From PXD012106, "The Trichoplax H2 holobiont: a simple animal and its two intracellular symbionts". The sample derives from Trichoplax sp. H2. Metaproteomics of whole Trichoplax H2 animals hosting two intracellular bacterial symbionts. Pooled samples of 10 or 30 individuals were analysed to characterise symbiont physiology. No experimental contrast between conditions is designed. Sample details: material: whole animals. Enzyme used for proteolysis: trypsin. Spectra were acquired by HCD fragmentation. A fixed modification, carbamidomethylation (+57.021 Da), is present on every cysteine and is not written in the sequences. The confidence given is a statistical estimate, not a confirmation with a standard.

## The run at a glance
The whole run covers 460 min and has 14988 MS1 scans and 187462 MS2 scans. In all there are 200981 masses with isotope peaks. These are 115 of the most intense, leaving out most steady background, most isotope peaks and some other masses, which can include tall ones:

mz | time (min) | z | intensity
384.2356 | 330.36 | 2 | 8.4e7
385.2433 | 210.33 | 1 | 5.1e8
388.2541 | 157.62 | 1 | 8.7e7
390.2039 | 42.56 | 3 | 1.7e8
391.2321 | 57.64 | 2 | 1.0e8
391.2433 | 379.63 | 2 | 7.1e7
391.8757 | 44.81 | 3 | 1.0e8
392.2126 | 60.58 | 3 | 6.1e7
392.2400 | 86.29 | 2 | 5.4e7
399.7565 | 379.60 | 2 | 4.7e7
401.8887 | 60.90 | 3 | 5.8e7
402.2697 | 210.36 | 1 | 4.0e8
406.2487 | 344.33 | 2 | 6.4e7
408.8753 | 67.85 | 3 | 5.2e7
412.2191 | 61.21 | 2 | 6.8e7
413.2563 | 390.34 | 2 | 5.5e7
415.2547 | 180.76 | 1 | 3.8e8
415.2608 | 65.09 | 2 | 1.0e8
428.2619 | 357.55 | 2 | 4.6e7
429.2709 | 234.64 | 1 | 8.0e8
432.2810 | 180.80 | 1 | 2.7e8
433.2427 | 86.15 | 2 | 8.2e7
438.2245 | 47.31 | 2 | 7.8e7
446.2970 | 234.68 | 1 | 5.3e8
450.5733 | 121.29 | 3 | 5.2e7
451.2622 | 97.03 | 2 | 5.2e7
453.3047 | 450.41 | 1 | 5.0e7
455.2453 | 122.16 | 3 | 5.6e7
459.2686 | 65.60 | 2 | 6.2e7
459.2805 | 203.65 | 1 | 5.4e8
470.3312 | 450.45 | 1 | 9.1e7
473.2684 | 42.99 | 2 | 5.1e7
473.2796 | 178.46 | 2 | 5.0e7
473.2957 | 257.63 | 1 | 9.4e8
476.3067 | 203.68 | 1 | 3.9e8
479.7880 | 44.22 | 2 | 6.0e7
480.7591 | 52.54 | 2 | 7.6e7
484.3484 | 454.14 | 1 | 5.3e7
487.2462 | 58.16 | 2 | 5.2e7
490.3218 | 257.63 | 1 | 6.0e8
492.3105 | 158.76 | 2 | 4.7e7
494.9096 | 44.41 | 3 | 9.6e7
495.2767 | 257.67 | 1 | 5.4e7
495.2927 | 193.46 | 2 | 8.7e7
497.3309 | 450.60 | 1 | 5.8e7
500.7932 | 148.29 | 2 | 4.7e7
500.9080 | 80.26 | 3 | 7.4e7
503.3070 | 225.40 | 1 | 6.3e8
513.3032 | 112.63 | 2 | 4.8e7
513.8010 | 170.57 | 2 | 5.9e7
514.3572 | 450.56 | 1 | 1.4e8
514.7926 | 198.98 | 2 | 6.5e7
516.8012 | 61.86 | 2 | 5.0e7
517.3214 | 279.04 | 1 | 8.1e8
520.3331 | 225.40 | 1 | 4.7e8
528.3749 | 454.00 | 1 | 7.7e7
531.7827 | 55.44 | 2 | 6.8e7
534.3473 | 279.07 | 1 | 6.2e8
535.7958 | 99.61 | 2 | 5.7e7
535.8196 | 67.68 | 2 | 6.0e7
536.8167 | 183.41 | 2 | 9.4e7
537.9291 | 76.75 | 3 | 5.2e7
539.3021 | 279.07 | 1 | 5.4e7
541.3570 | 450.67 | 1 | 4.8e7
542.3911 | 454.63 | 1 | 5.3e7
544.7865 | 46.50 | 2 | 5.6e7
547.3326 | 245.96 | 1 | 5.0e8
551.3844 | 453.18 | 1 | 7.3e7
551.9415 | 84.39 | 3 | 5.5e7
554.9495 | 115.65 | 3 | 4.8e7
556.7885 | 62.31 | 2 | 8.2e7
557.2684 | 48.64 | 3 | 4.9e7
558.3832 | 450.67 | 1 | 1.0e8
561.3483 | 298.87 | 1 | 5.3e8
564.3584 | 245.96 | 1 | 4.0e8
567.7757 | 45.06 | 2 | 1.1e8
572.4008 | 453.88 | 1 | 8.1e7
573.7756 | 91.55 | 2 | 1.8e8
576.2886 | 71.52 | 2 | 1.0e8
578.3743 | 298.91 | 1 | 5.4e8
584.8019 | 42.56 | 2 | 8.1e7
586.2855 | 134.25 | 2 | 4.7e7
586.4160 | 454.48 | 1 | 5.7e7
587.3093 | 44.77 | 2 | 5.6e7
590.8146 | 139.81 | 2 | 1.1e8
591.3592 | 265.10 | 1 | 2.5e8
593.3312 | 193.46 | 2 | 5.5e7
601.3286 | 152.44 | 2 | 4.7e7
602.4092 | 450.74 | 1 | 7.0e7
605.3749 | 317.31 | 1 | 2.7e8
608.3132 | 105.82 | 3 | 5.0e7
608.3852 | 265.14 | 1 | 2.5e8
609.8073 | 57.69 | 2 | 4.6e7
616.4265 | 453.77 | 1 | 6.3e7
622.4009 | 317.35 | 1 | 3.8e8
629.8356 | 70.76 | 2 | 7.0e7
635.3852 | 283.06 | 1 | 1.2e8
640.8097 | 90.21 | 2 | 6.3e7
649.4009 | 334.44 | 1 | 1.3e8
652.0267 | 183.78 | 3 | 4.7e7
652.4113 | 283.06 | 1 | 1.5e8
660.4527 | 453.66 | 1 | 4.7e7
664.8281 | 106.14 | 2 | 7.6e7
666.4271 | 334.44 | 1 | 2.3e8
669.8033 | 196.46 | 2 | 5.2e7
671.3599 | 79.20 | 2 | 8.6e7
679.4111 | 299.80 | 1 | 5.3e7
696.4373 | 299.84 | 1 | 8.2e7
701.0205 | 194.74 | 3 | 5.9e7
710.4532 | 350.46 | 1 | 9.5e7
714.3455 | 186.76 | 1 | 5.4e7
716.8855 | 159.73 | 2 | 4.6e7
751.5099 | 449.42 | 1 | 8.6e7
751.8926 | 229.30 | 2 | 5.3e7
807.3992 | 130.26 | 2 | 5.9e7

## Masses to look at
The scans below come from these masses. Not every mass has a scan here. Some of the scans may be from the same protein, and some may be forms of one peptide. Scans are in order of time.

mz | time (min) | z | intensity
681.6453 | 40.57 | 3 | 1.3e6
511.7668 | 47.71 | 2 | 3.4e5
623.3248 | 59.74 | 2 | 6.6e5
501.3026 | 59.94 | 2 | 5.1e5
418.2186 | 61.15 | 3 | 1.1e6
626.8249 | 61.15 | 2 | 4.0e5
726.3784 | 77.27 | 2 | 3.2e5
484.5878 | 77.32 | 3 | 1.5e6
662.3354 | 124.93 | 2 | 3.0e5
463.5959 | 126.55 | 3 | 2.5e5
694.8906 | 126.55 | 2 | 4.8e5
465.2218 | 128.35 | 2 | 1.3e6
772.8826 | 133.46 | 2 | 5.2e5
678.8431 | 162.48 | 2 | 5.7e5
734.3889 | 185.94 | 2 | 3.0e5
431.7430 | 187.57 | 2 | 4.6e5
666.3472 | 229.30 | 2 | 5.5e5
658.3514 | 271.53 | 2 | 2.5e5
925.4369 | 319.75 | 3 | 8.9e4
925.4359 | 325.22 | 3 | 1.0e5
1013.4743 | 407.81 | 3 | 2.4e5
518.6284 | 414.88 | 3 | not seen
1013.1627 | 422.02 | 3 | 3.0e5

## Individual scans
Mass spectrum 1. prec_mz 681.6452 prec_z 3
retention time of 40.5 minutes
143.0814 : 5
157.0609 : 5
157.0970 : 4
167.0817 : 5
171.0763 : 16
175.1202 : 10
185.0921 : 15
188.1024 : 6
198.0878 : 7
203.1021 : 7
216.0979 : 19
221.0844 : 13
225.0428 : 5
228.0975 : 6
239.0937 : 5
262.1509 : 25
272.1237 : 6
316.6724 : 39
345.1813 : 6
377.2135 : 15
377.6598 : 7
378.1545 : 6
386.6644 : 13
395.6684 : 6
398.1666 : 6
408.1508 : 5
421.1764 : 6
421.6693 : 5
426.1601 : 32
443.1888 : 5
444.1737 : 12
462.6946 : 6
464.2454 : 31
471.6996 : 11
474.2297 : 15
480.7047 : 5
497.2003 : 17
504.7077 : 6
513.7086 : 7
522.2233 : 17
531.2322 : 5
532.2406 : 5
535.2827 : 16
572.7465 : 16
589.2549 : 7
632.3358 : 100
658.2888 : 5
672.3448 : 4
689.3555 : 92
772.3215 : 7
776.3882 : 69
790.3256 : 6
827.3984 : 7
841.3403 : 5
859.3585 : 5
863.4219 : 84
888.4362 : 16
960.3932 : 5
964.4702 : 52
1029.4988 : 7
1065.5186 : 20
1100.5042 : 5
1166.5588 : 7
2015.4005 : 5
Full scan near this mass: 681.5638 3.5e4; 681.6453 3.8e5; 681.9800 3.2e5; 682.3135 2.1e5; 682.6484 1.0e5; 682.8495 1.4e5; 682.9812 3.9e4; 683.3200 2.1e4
Top hit: no peptide assigned

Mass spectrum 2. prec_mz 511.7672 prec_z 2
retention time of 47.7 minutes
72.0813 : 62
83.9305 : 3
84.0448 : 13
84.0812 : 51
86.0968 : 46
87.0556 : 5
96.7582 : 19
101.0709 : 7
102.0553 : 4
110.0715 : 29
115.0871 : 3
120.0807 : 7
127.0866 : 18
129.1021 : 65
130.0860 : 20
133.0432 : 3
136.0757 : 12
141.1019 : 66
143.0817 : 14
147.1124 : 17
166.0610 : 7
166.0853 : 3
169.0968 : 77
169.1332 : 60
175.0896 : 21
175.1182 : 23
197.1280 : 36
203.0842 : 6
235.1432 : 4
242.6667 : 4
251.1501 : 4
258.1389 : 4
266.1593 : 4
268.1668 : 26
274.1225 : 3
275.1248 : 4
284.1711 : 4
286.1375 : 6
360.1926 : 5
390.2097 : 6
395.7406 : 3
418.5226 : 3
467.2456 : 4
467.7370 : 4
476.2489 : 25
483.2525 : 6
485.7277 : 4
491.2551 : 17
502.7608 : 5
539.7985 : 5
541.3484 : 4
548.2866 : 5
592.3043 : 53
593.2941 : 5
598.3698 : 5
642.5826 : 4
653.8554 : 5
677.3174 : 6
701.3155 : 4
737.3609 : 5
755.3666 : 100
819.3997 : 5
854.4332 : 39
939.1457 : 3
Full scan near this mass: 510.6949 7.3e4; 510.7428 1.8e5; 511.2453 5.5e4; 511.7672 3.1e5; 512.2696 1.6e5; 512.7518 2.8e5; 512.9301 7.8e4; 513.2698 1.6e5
Top hit: APVYTTSQR, 0.99
Fragment ions:
mz,ion
72.0813,imm V
84.0448,imm Q-NH3
101.0709,imm Q
136.0757,imm Y
141.1019,a2
169.0968,b2
169.1332,int. PV-CO
175.1182,y1
197.1280,int. PV
268.1668,b3
360.1926,int. PVY
390.2097,y3
467.2456,y8-H2O^2+
467.7370,y8-NH3^2+
476.2489,y8^2+
491.2551,y4
502.7608,parent-H2O^2+
592.3043,y5
737.3609,y6-H2O
755.3666,y6
854.4332,y7

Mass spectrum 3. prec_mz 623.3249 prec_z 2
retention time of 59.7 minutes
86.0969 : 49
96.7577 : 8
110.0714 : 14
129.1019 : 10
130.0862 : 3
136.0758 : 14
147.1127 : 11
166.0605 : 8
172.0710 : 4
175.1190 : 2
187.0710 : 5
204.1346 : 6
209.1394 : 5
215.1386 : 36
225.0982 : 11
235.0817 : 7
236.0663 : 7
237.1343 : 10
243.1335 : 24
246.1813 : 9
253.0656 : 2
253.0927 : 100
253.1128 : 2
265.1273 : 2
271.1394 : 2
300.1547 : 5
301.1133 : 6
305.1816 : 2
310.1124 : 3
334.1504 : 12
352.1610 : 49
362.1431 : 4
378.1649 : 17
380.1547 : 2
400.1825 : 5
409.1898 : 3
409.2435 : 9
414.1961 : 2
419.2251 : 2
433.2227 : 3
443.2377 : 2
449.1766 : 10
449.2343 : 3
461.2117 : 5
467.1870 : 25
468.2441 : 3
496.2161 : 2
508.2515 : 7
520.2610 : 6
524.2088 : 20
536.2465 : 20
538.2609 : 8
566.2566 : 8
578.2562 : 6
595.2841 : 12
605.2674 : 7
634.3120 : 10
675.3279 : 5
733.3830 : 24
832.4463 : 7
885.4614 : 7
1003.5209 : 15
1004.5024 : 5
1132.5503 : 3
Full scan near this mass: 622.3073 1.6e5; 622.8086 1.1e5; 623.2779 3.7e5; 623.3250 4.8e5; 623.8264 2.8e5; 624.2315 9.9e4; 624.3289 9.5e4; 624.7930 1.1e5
Top hit: IEGNVVNTNTGK, 0.99
Fragment ions:
mz,ion
86.0969,imm L/I
129.1019,y1-H2O
130.0862,y1-NH3
147.1127,y1
204.1346,y2
215.1386,a2
243.1335,b2
271.1394,int. GNV
300.1547,b3
301.1133,int. EGN
305.1816,y3
400.1825,int. EGNV
414.1961,b4
419.2251,y4
634.3120,y6
733.3830,y7
832.4463,y8
1003.5209,y10
1132.5503,y11

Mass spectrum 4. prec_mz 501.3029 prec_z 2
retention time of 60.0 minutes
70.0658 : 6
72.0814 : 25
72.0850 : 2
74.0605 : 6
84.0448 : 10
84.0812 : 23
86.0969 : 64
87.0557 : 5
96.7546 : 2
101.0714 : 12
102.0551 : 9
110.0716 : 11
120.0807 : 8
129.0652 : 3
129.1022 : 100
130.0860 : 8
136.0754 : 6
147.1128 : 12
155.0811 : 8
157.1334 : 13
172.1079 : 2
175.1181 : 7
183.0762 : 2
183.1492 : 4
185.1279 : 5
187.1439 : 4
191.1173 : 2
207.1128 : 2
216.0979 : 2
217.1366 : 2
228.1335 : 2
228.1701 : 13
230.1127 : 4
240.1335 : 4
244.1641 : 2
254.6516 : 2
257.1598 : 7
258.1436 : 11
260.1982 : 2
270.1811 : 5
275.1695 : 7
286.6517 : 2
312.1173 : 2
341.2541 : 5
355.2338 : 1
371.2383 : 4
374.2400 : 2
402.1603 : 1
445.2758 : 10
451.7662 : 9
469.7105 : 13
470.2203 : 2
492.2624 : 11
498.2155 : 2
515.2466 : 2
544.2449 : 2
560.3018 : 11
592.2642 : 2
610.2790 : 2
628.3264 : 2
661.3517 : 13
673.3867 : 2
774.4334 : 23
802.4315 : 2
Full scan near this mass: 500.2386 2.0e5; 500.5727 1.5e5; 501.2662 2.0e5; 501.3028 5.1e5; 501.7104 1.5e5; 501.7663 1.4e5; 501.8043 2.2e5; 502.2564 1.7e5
Top hit: VKITDANIK, 0.99
Fragment ions:
mz,ion
72.0814,imm V
74.0605,imm T
84.0812,imm K-NH3
86.0969,imm L/I
87.0557,imm N
129.1022,y1-H2O
130.0860,y1-NH3
147.1128,y1
228.1701,b2
260.1982,y2
341.2541,b3
374.2400,y3
402.1603,int. TDAN
445.2758,y4
451.7662,y8^2+
560.3018,y5
661.3517,y6
774.4334,y7

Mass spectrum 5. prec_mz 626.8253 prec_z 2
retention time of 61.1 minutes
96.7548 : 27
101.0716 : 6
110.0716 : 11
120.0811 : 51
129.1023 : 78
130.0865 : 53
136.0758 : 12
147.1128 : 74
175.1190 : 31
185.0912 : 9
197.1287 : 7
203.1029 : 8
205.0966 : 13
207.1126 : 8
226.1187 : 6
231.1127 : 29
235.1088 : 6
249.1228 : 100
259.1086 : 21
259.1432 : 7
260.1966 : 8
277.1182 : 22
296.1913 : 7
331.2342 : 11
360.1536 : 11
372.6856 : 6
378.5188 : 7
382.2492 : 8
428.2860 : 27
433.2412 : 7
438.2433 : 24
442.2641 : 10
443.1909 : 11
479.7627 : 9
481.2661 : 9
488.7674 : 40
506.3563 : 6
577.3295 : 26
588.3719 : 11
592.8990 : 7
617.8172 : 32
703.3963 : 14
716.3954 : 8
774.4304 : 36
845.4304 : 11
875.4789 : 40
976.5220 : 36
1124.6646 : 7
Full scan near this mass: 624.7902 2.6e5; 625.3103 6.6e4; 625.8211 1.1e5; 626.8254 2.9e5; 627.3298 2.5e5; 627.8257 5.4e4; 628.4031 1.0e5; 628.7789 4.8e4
Top hit: EFTTADKEAIK, 0.99
Fragment ions:
mz,ion
120.0811,imm F
129.1023,y1-H2O
130.0865,y1-NH3
147.1128,y1
185.0912,int. TT-H2O
203.1029,int. TT
249.1228,a2
259.1086,b2-H2O
260.1966,y2
277.1182,b2
331.2342,y3
360.1536,b3-H2O
438.2433,y8^2+
442.2641,y4-H2O
479.7627,y9-H2O^2+
488.7674,y9^2+
588.3719,y5
617.8172,parent-H2O^2+
703.3963,y6
774.4304,y7
875.4789,y8
976.5220,y9

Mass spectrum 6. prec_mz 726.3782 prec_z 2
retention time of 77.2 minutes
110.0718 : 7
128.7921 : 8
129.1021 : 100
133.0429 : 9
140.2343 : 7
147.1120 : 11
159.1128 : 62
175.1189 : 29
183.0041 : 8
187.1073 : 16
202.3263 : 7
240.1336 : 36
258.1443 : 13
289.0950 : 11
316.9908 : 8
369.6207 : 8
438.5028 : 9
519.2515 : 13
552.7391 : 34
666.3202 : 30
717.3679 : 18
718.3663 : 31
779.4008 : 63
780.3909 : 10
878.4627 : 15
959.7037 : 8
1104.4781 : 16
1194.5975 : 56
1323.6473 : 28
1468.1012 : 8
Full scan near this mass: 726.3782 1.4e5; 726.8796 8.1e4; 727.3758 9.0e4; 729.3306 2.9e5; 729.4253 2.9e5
Top hit: KETNTVIFNTER, 0.99
Fragment ions:
mz,ion
175.1189,y1
240.1336,b2-H2O
258.1443,b2
519.2515,y4
666.3202,y5
717.3679,parent-H2O^2+
779.4008,y6
878.4627,y7
1194.5975,y10
1323.6473,y11

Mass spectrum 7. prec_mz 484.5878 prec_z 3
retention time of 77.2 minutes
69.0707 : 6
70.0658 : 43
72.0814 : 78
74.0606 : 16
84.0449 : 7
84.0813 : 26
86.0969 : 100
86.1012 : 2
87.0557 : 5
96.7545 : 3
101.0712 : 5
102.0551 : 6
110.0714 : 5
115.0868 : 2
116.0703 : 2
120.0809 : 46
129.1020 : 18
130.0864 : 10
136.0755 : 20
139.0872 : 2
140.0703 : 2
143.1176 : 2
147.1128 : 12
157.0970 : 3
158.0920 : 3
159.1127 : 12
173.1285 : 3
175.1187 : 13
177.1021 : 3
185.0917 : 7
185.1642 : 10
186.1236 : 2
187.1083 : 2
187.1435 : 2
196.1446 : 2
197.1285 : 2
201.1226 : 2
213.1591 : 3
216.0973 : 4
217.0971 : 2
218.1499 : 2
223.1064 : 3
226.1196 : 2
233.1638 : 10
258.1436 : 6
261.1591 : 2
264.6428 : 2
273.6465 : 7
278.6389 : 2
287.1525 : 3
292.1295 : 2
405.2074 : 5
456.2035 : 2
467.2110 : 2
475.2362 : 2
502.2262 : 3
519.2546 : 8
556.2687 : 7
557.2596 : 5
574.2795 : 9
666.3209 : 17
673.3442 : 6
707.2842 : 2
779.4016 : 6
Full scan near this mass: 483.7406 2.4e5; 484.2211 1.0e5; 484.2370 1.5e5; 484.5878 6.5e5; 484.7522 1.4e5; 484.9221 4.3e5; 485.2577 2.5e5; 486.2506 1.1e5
Same neutral mass as scan 6, in a different charge state and at about the same time. Recurring here: scan 6's b2, y1, y4, y5 and y6.
Top hit: KETNTVIFNTER, 0.99
Fragment ions:
mz,ion
72.0814,imm V
74.0606,imm T
84.0449,imm E-H2O
84.0813,imm K-NH3
86.0969,imm L/I
87.0557,imm N
102.0551,imm E
120.0809,imm F
158.0920,y1-NH3
173.1285,int. TV-CO
175.1187,y1
185.1642,int. VI-CO
201.1226,int. TV
213.1591,int. VI
216.0973,int. TN
233.1638,int. IF-CO
258.1436,b2
261.1591,int. IF
278.6389,b5-H2O^2+
405.2074,y3
456.2035,b4-NH3
502.2262,y4-NH3
519.2546,y4
556.2687,b5-H2O
557.2596,b5-NH3
574.2795,b5
666.3209,y5
673.3442,b6
779.4016,y6

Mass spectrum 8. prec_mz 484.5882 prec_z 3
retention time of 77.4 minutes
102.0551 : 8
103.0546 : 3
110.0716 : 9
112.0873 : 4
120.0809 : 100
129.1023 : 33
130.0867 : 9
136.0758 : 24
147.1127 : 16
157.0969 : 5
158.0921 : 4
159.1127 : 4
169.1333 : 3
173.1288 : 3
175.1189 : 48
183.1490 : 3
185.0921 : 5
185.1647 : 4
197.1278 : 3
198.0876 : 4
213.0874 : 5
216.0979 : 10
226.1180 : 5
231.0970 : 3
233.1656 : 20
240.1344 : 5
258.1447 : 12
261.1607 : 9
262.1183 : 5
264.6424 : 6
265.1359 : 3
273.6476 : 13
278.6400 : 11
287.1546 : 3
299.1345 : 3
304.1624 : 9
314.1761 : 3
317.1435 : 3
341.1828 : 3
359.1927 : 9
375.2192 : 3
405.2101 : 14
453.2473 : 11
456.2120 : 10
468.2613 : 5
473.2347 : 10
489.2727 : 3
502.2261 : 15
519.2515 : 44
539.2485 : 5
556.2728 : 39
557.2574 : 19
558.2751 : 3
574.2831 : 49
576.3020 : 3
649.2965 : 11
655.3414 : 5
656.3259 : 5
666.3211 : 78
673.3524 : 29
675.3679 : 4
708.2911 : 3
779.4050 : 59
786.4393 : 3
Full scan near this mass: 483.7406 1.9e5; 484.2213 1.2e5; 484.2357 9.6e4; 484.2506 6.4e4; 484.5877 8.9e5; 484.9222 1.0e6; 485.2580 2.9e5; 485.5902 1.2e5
Same neutral mass as scan 6, at another charge and at about the same time. Shared peaks include scan 6's b2, y1, y4, y5 and y6.
Top hit: KETNTVIFNTER, 0.99
Fragment ions:
mz,ion
102.0551,imm E
112.0873,imm R-NH3
120.0809,imm F
158.0921,y1-NH3
175.1189,y1
198.0876,int. TN-H2O
213.0874,int. ET-H2O
216.0979,int. TN
231.0970,int. ET
233.1656,int. IF-CO
240.1344,b2-H2O
258.1447,b2
261.1607,int. IF
262.1183,int. FN
278.6400,b5-H2O^2+
299.1345,int. TNT-H2O
304.1624,y2
317.1435,int. TNT
341.1828,b3-H2O
359.1927,b3
405.2101,y3
456.2120,b4-NH3
473.2347,b4
502.2261,y4-NH3
519.2515,y4
556.2728,b5-H2O
557.2574,b5-NH3
574.2831,b5
649.2965,y5-NH3
655.3414,b6-H2O
656.3259,b6-NH3
666.3211,y5
673.3524,b6
779.4050,y6
786.4393,b7

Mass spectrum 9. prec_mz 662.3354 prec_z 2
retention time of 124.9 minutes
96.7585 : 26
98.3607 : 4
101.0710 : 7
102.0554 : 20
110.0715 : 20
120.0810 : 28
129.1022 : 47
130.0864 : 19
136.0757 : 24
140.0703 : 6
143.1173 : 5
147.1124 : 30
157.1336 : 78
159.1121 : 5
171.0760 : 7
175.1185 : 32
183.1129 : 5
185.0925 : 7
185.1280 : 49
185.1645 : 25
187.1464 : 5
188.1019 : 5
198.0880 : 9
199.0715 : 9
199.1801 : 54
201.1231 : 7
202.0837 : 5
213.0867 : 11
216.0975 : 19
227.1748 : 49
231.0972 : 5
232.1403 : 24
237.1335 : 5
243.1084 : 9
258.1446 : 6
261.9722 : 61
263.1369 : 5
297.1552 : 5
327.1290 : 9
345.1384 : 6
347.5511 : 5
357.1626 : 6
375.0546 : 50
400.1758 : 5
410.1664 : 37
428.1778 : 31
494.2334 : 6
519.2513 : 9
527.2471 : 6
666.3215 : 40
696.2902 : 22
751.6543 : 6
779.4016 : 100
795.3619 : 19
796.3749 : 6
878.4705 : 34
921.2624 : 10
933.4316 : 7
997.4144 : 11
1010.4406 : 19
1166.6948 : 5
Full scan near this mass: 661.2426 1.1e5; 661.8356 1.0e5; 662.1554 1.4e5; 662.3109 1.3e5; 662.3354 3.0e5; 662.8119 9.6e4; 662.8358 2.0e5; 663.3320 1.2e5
Relative to scan 7, the neutral mass is about 128.09 Da lighter. The peaks in common include that scan's y1, y4, y5 and y6.
Top hit: ETNTVIFNTER, 0.90
Fragment ions:
mz,ion
102.0554,a1
120.0810,imm F
175.1185,y1
213.0867,b2-H2O
231.0972,b2
327.1290,b3-H2O
345.1384,b3
428.1778,b4-H2O
519.2513,y4
527.2471,b5-H2O
666.3215,y5
779.4016,y6
878.4705,y7

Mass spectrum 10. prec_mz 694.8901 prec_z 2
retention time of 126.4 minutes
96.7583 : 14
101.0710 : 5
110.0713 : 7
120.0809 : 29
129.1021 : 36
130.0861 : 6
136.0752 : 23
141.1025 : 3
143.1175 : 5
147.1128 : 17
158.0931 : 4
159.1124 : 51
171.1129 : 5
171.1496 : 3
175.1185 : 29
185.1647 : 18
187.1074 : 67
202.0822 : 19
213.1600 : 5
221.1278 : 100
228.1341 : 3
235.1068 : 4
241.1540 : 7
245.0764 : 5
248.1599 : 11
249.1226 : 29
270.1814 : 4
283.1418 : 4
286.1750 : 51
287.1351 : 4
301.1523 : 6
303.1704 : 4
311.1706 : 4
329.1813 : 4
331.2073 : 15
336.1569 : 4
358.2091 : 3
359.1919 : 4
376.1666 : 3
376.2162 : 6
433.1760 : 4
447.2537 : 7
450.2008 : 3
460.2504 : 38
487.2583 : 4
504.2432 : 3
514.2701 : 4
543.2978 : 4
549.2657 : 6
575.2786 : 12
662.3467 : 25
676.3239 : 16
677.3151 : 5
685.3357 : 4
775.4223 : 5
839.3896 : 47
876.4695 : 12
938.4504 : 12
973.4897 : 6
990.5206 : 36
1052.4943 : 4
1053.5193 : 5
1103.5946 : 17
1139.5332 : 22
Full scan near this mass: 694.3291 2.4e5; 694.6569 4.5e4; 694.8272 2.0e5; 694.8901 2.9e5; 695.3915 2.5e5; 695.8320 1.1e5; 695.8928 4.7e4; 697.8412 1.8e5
Top hit: SVVINTLSQAQTK, 0.99
Fragment ions:
mz,ion
101.0710,imm Q
129.1021,y1-H2O
130.0861,y1-NH3
147.1128,y1
159.1124,a2
187.1074,b2
248.1599,y2
286.1750,b3
287.1351,int. SQA
311.1706,int. INT-H2O
329.1813,int. INT
358.2091,y3-H2O
359.1919,y3-NH3
376.2162,y3
447.2537,y4
487.2583,y9-NH3^2+
543.2978,y10-H2O^2+
662.3467,y6
775.4223,y7
876.4695,y8
973.4897,y9-NH3
990.5206,y9
1103.5946,y10

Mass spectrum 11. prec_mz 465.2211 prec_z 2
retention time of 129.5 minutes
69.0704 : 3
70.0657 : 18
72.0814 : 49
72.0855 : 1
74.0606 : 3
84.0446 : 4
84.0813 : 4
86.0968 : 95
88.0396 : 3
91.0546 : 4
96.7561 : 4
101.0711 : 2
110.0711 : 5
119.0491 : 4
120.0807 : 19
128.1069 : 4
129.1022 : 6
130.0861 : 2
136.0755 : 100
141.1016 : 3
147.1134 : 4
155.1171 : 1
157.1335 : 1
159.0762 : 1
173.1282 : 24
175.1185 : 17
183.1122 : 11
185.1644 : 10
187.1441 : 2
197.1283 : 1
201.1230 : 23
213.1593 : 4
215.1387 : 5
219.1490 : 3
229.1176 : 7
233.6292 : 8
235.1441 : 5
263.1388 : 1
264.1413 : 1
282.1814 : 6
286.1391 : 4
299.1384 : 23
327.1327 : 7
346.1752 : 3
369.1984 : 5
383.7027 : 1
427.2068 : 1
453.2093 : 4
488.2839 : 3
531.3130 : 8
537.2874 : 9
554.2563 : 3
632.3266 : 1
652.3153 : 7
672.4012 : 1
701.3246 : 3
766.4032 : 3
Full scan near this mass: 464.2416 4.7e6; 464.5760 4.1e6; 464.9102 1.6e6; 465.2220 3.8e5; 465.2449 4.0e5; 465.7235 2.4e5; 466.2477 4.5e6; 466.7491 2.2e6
Top hit: LDFTYDR, 0.90
Fragment ions:
mz,ion
74.0606,imm T
86.0968,imm L/I
88.0396,imm D
120.0807,imm F
136.0755,imm Y
175.1185,y1
201.1230,a2
229.1176,b2
453.2093,y3
554.2563,y4
701.3246,y5

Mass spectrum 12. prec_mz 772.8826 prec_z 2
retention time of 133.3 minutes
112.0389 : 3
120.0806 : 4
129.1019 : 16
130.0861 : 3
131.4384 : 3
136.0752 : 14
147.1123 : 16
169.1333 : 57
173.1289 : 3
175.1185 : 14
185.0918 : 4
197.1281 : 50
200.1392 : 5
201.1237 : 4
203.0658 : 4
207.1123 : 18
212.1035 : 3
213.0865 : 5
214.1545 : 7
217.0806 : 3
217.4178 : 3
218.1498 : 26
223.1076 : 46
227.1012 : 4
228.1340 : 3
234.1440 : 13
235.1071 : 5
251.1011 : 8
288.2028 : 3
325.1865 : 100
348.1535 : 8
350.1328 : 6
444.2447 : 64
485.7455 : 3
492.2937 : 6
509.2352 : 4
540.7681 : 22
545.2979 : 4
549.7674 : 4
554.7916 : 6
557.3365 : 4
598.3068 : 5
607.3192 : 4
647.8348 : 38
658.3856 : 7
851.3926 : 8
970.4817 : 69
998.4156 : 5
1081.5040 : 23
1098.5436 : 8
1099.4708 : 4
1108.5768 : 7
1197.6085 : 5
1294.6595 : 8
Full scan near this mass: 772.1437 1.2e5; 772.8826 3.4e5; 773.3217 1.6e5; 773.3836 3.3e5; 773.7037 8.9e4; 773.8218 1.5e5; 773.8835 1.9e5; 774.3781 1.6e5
Top hit: SYPVQPDNSLPEAK, 0.99
Fragment ions:
mz,ion
129.1019,y1-H2O
130.0861,y1-NH3
136.0752,imm Y
147.1123,y1
169.1333,int. PV-CO
185.0918,int. PD-CO
197.1281,int. PV
200.1392,y2-H2O
201.1237,y2-NH3
213.0865,int. PD
218.1498,y2
223.1076,a2
227.1012,int. PE
228.1340,int. VQ
251.1011,b2
325.1865,int. PVQ
348.1535,b3
444.2447,y4
485.7455,y9^2+
540.7681,y10-H2O^2+
549.7674,y10^2+
647.8348,y12^2+
970.4817,y9
1081.5040,y10-NH3
1098.5436,y10
1197.6085,y11
1294.6595,y12

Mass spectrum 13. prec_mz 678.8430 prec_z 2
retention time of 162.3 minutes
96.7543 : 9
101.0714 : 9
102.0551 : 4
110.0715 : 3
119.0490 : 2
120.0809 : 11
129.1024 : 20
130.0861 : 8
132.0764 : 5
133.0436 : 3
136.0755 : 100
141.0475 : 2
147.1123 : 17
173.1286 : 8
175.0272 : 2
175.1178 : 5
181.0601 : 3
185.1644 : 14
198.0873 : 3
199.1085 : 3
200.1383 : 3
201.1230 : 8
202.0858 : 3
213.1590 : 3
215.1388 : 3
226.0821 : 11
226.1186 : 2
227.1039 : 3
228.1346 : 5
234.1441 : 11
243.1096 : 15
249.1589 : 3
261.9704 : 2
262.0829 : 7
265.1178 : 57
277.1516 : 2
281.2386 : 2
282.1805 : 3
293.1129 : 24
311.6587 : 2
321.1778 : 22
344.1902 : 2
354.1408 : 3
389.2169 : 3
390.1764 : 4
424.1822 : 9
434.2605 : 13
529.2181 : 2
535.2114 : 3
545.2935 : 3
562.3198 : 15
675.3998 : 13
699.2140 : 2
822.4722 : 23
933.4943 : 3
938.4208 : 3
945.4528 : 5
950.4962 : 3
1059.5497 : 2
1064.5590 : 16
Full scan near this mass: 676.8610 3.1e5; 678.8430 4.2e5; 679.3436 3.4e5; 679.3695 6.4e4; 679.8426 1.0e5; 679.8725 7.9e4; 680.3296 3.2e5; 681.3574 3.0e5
Top hit: YENQFLQISSK, 0.99
Fragment ions:
mz,ion
101.0714,imm Q
102.0551,imm E
120.0809,imm F
129.1024,y1-H2O
130.0861,y1-NH3
136.0755,imm Y
147.1123,y1
173.1286,int. IS-CO
201.1230,int. IS
234.1441,y2
243.1096,int. NQ
265.1178,a2
293.1129,b2
321.1778,y3
389.2169,int. QFL
390.1764,int. NQF
434.2605,y4
535.2114,b4
545.2935,y5-NH3
562.3198,y5
675.3998,y6
822.4722,y7
933.4943,y8-NH3
1064.5590,y9

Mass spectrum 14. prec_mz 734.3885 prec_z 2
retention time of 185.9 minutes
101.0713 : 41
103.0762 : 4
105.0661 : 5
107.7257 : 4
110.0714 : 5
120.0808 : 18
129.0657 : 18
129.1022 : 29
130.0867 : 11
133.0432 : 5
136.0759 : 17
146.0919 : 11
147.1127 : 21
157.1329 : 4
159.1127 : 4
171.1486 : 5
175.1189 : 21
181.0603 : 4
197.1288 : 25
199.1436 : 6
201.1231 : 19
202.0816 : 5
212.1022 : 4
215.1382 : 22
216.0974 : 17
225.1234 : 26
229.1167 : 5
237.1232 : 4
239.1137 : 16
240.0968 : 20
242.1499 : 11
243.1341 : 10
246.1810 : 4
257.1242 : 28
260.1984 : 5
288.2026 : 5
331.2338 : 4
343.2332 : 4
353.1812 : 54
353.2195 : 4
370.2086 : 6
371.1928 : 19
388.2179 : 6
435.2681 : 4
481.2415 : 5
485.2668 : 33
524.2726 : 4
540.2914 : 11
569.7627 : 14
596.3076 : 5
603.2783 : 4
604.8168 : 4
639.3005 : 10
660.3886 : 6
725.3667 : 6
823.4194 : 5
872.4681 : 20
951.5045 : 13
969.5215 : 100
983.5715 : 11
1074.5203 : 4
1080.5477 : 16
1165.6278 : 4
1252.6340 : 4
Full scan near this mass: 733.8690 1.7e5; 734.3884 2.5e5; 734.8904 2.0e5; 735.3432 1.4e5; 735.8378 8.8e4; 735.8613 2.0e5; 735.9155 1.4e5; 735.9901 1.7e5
Top hit: ELQQPPDTLDALK, 0.99
Fragment ions:
mz,ion
101.0713,imm Q
129.1022,y1-H2O
130.0867,y1-NH3
147.1127,y1
201.1231,int. LD-CO
215.1382,a2
225.1234,b2-H2O
229.1167,int. LD
242.1499,int. LQ
243.1341,b2
257.1242,int. QQ
260.1984,y2
331.2338,y3
353.1812,b3-H2O
370.2086,int. LQQ
371.1928,b3
388.2179,y7^2+
481.2415,b4-H2O
485.2668,y9^2+
524.2726,int. PPDTL
540.2914,y10-H2O^2+
596.3076,b5
604.8168,y11-NH3^2+
639.3005,int. PPDTLD
660.3886,y6
872.4681,y8
951.5045,y9-H2O
969.5215,y9
1080.5477,y10-NH3

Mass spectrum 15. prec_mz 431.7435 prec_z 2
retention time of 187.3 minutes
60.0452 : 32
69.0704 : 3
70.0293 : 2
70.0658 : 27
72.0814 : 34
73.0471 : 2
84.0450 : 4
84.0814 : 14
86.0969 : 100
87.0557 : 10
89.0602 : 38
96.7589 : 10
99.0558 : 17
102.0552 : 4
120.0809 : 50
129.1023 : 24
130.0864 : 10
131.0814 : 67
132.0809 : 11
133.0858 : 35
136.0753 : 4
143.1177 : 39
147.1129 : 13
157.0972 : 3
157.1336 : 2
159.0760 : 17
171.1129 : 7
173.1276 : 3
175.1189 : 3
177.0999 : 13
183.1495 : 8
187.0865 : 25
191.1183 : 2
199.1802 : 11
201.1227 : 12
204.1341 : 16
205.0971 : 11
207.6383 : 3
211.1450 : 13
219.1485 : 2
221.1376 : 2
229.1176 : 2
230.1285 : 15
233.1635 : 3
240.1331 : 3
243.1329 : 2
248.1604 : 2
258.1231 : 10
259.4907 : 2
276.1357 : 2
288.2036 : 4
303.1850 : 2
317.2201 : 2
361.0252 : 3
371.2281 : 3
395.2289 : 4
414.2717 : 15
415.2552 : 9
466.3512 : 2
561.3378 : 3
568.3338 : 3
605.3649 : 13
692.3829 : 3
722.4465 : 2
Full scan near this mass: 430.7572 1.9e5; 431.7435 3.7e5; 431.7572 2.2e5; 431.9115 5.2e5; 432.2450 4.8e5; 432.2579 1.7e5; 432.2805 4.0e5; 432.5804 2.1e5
Top hit: AWPLFTK, 0.45; alternatively none of these, 0.55
Fragment ions:
mz,ion
70.0658,imm P
84.0814,imm K-NH3
86.0969,imm L/I
120.0809,imm F
129.1023,y1-H2O
130.0864,y1-NH3
147.1129,y1
230.1285,a2
248.1604,y2
258.1231,b2
303.1850,y5^2+
395.2289,y3
605.3649,y5

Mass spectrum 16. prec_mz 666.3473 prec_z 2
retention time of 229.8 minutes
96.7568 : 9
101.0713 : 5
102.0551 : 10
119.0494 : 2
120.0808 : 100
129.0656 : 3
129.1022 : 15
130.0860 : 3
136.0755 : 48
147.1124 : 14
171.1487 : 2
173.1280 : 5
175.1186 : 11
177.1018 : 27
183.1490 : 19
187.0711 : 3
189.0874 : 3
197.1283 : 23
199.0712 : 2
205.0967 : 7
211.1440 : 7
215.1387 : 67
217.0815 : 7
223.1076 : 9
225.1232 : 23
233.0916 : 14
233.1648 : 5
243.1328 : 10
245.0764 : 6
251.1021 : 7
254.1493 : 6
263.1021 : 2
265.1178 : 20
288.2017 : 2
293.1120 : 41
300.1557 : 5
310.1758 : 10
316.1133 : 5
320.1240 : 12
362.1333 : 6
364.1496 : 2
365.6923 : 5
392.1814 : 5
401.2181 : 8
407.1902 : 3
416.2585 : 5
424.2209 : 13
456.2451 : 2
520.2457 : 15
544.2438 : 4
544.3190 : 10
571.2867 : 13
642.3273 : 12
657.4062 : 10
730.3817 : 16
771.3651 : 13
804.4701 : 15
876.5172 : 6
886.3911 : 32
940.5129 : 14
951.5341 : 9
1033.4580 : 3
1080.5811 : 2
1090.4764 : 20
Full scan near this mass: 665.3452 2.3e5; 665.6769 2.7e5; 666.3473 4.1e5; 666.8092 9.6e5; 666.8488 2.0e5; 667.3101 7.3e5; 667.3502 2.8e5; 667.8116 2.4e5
Top hit: YSEFFLQQIR selected as M+1, 0.80; alternatively YEVPIPLPEM(+15.99)K, 0.10
Fragment ions, assuming the first:
mz,ion
101.0713,imm Q
102.0551,imm E
120.0808,imm F
136.0755,imm Y
175.1186,y1
223.1076,a2
233.0916,b2-H2O
251.1021,b2
288.2017,y2
362.1333,b3-H2O
364.1496,int. SEF
416.2585,y3
544.3190,y4
657.4062,y5
804.4701,y6
951.5341,y7
1080.5811,y8
Probably mixed in: ELGFDEAFNYK (2+, m/z 666.81): y1 147.1124, b2 243.1328, b3 300.1557, y2 310.1758, y3 424.2209, y4 571.2867, y5 642.3273, y6 771.3651, y7 886.3911, y8 1033.4580, y9 1090.4764

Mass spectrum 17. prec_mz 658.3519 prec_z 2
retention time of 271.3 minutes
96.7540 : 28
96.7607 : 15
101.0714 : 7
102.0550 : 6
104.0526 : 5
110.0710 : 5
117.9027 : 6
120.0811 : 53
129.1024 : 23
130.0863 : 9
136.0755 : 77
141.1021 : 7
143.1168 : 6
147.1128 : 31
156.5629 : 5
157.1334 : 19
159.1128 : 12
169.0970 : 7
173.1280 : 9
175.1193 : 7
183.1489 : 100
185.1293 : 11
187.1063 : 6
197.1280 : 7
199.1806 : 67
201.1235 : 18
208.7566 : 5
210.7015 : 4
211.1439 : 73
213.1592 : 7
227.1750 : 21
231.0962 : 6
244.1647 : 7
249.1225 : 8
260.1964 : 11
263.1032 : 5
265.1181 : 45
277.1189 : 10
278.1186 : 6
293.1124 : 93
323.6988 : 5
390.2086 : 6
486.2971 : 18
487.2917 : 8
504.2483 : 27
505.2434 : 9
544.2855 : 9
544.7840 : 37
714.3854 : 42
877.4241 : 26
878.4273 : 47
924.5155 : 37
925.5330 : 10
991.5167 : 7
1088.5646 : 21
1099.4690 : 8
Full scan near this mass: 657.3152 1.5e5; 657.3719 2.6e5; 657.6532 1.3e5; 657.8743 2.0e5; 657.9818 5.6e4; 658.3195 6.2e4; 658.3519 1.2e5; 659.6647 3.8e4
Top hit: YEVPIPLPEMK, 0.99
Fragment ions:
mz,ion
102.0550,imm E
104.0526,imm M
129.1024,y1-H2O
130.0863,y1-NH3
136.0755,imm Y
147.1128,y1
265.1181,a2
293.1124,b2
504.2483,y4
714.3854,y6
924.5155,y8

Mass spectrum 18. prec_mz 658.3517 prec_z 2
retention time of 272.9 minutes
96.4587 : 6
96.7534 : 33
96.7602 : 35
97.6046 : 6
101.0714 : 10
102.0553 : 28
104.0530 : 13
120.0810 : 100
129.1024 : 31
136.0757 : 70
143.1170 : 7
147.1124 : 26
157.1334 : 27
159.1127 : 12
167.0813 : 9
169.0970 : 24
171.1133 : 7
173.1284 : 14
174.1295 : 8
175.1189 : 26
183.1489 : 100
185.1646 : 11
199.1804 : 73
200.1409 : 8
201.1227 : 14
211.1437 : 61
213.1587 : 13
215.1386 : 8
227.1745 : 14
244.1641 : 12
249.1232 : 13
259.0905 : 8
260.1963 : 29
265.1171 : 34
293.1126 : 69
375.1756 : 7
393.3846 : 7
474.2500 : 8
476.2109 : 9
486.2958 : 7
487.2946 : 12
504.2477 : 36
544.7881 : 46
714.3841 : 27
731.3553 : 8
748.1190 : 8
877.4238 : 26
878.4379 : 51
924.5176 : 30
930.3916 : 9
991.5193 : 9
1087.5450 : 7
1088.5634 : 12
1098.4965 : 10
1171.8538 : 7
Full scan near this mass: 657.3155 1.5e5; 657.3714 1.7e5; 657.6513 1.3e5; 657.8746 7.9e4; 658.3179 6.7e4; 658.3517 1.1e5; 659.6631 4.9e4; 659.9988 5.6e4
The same precursor as scan 17, but 2 min later. The peaks in common include that scan's b2, y1, y4, y6 and y8.
Top hit: YEVPIPLPEMK, 0.99
Fragment ions:
mz,ion
102.0553,imm E
104.0530,imm M
129.1024,y1-H2O
136.0757,imm Y
147.1124,y1
265.1171,a2
293.1126,b2
504.2477,y4
714.3841,y6
924.5176,y8

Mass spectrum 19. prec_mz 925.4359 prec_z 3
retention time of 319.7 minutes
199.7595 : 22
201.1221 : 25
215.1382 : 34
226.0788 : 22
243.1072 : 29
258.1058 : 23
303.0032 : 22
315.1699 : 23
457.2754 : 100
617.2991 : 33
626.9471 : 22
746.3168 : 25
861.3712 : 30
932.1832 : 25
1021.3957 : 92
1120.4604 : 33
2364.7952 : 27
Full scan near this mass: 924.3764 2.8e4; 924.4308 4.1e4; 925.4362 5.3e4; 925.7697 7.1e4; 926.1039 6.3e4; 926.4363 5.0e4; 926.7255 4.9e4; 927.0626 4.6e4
Top hit: TIPLGPGQFQMINQEVCDECPNVK, 0.90
Fragment ions:
mz,ion
215.1382,b2
243.1072,int. NQ
258.1058,int. QE
457.2754,y4
617.2991,y5
746.3168,y12^2+
861.3712,y7
1021.3957,y8
1120.4604,y9

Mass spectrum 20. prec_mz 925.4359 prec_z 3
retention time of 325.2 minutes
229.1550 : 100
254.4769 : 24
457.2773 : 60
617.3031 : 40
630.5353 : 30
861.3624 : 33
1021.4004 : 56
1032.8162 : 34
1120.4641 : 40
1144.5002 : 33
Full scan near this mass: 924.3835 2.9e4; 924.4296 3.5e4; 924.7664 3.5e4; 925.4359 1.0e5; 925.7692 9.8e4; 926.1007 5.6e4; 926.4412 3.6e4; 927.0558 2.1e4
The same precursor as scan 19, but 6 min later. The peaks in common include that scan's y4, y5, y7, y8 and y9.
Top hit: TIPLGPGQFQMINQEVCDECPNVK, 0.60; alternatively none of these, 0.40
Fragment ions:
mz,ion
229.1550,y2-NH3
457.2773,y4
617.3031,y5
861.3624,y7
1021.4004,y8
1120.4641,y9

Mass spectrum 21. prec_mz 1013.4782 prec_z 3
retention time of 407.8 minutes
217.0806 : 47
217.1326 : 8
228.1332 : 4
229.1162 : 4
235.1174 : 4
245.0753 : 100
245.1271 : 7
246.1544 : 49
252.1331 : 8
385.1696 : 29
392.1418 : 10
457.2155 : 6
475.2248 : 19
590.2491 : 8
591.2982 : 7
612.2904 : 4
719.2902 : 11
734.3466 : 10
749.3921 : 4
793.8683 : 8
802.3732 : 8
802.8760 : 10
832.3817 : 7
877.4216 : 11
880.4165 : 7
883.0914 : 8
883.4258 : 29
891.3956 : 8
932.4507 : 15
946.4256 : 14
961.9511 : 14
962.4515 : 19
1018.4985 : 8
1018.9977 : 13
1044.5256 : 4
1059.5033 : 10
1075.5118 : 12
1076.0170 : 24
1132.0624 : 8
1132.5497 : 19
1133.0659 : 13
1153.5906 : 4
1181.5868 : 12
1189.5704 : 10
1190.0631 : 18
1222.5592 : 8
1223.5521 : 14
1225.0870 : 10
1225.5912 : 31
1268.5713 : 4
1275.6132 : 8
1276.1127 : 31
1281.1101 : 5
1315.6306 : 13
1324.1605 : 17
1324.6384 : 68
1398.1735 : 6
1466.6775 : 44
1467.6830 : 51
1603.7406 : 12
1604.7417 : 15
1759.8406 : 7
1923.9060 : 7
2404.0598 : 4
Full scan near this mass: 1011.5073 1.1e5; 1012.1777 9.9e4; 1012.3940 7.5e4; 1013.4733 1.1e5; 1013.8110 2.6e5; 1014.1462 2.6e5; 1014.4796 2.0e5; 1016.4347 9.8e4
Top hit: DEFPTADLNLYGVHPFYLNIEDNDAR, 0.99
Fragment ions:
mz,ion
217.0806,a2
217.1326,int. FP-CO
228.1332,int. LN
229.1162,int. DL
235.1174,int. HP
245.0753,b2
245.1271,int. FP
246.1544,y2
385.1696,int. PTAD
392.1418,b3
457.2155,y4-H2O
475.2248,y4
590.2491,b5
719.2902,y6
793.8683,y13-NH3^2+
802.3732,y13^2+
802.8760,y13^2+ M+1
832.3817,y7
880.4165,y15^2+
883.0914,y23^3+
946.4256,y8
961.9511,y16^2+
962.4515,y16^2+ M+1
1018.4985,y17^2+
1018.9977,y17^2+ M+1
1059.5033,y9
1075.5118,y18^2+
1076.0170,y18^2+ M+1
1132.0624,y19^2+
1189.5704,y20^2+
1190.0631,y20^2+ M+1
1222.5592,y10
1225.0870,b21^2+
1275.6132,y22^2+
1315.6306,y23-NH3^2+
1324.1605,y23^2+
1466.6775,y12
1467.6830,y12 M+1
1603.7406,y13
1604.7417,y13 M+1
1759.8406,y15

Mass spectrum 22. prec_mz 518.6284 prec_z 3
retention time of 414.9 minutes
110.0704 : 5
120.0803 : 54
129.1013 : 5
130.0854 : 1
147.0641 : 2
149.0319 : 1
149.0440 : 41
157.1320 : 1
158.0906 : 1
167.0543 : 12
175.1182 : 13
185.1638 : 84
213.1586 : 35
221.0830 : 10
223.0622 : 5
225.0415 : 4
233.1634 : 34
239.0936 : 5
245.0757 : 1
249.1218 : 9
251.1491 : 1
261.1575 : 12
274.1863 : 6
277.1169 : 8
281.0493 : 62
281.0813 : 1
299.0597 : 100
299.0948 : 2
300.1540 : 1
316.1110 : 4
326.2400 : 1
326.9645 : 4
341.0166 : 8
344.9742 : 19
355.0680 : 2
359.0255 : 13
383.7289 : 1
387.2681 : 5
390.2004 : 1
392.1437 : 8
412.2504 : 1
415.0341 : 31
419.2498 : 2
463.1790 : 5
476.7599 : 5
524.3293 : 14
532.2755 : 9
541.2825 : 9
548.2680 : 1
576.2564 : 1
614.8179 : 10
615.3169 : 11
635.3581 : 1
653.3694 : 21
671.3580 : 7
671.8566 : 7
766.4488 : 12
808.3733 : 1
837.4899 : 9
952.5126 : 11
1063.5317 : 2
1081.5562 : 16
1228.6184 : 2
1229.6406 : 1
Top hit: LVLFEDAIEHLVR, 0.99
Fragment ions:
mz,ion
110.0704,imm H
120.0803,imm F
158.0906,y1-NH3
175.1182,y1
185.1638,a2
213.1586,b2
233.1634,int. LF-CO
245.0757,int. ED
249.1218,int. FE-CO
251.1491,int. HL
261.1575,int. LF
274.1863,y2
277.1169,int. FE
300.1540,int. DAI
316.1110,int. EDA
326.2400,b3
383.7289,y6^2+
387.2681,y3
390.2004,int. LFE
392.1437,int. FED
419.2498,y7^2+
463.1790,int. FEDA
476.7599,y8^2+
524.3293,y4
532.2755,y9-H2O^2+
541.2825,y9^2+
614.8179,y10^2+
615.3169,y10^2+ M+1
635.3581,y5-H2O
653.3694,y5
671.3580,y11^2+
671.8566,y11^2+ M+1
766.4488,y6
837.4899,y7
952.5126,y8
1063.5317,y9-H2O
1081.5562,y9
1228.6184,y10

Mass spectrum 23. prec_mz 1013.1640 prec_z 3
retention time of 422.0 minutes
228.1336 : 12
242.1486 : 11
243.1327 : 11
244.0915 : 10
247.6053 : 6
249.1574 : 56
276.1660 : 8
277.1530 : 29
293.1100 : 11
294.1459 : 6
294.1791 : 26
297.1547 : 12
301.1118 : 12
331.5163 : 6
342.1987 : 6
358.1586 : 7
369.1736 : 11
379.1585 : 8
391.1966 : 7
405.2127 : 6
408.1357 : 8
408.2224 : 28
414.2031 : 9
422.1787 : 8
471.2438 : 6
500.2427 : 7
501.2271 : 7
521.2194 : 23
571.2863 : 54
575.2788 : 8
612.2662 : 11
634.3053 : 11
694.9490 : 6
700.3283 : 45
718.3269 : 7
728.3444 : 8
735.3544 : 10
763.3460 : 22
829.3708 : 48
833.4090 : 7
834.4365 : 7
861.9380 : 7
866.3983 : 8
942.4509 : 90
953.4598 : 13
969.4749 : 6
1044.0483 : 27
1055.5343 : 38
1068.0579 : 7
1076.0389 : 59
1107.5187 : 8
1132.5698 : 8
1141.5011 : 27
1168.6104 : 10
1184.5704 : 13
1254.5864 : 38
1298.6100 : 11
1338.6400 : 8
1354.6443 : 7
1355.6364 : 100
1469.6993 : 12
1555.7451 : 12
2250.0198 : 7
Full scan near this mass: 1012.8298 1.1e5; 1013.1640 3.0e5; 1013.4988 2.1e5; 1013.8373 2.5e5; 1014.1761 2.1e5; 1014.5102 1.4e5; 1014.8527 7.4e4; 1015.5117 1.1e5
Top hit: LYEDLESYQIVQSIGNEILEEYNFK selected as M+1, 0.99
Fragment ions:
mz,ion
228.1336,int. VQ
242.1486,int. QI
243.1327,int. LE
244.0915,int. NE
249.1574,a2
277.1530,b2
293.1100,int. YE
294.1791,y2
301.1118,int. GNE
358.1586,int. EDL
379.1585,int. SYQ
391.1966,y3-NH3
405.2127,int. YQI
408.1357,int. YED
408.2224,y3
521.2194,b4
571.2863,y4
634.3053,b5
700.3283,y5
735.3544,a6
763.3460,b6
829.3708,y6
833.4090,y14-H2O^2+
942.4509,y7
1055.5343,y8
1141.5011,b9
1184.5704,y9
1254.5864,b10
1298.6100,y10
1355.6364,y11
1555.7451,y13

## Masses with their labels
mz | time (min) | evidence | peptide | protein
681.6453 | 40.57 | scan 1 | no label | -
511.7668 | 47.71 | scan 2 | APVYTTSQR | Dynein heavy chain 10, axonemal (B3S4F7)
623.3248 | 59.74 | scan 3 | IEGNVVNTNTGK | Dynein heavy chain 10, axonemal (B3S4F7)
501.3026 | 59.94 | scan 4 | VKITDANIK | alpha-glucosidase (B3RWC1)
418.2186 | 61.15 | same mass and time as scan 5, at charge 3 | EFTTADKEAIK | J domain-containing protein (B3S8B7)
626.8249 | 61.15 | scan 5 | EFTTADKEAIK | J domain-containing protein (B3S8B7)
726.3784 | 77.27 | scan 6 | KETNTVIFNTER | alpha-glucosidase (B3RWC1)
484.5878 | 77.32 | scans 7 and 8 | KETNTVIFNTER | alpha-glucosidase (B3RWC1)
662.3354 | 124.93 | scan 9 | ETNTVIFNTER | alpha-glucosidase (B3RWC1)
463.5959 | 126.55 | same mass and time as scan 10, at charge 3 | SVVINTLSQAQTK | Dynein heavy chain 10, axonemal (B3S4F7)
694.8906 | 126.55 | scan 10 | SVVINTLSQAQTK | Dynein heavy chain 10, axonemal (B3S4F7)
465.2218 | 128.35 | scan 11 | LDFTYDR | alpha-glucosidase (B3RWC1)
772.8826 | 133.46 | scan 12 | SYPVQPDNSLPEAK | Dynein heavy chain 10, axonemal (B3S4F7)
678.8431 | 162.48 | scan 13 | YENQFLQISSK | alpha-glucosidase (B3RWC1)
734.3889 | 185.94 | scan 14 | ELQQPPDTLDALK | Dynein heavy chain 10, axonemal (B3S4F7)
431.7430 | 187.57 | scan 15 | AWPLFTK (only a guess) | alpha-glucosidase (B3RWC1), if the peptide is right
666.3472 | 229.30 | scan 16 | YSEFFLQQIR selected as M+1 (uncertain) | Eukaryotic translation initiation factor 3 subunit L (B3RPY6), if the peptide is right
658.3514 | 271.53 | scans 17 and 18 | YEVPIPLPEMK | alpha-glucosidase (B3RWC1)
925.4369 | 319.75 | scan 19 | TIPLGPGQFQMINQEVCDECPNVK | J domain-containing protein (B3S8B7)
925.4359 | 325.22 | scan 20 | TIPLGPGQFQMINQEVCDECPNVK (uncertain) | J domain-containing protein (B3S8B7), if the peptide is right
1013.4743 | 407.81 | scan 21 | DEFPTADLNLYGVHPFYLNIEDNDAR | alpha-glucosidase (B3RWC1)
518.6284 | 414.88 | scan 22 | LVLFEDAIEHLVR | Dynein heavy chain 10, axonemal (B3S4F7)
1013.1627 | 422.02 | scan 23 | LYEDLESYQIVQSIGNEILEEYNFK selected as M+1 | Dynein heavy chain 10, axonemal (B3S4F7)

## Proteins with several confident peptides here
- Scans 2, 3, 10, 12, 14, 22 and 23: 7 peptides of Dynein heavy chain 10, axonemal (TRIADDRAFT_50643, B3S4F7, Trichoplax adhaerens). These scans cover residues 597-610, 641-652, 894-906, 1921-1933, 2532-2556, 2562-2574 and 4218-4226 of its 4261 residues.
- Scans 4, 6, 7, 8, 9, 11, 13, 17, 18 and 21: 7 peptides of alpha-glucosidase (TRIADDRAFT_10696, B3RWC1, Trichoplax adhaerens). These scans cover residues 49-57, 59-69, 96-107, 112-122, 155-180 and 286-292 of its 725 residues. Scan 15 may belong here too.
- Scans 5 and 19: 2 peptides of J domain-containing protein (TRIADDRAFT_60480, B3S8B7, Trichoplax adhaerens). These scans cover residues 201-224 and 355-365 of its 380 residues. Scan 20 may belong here too.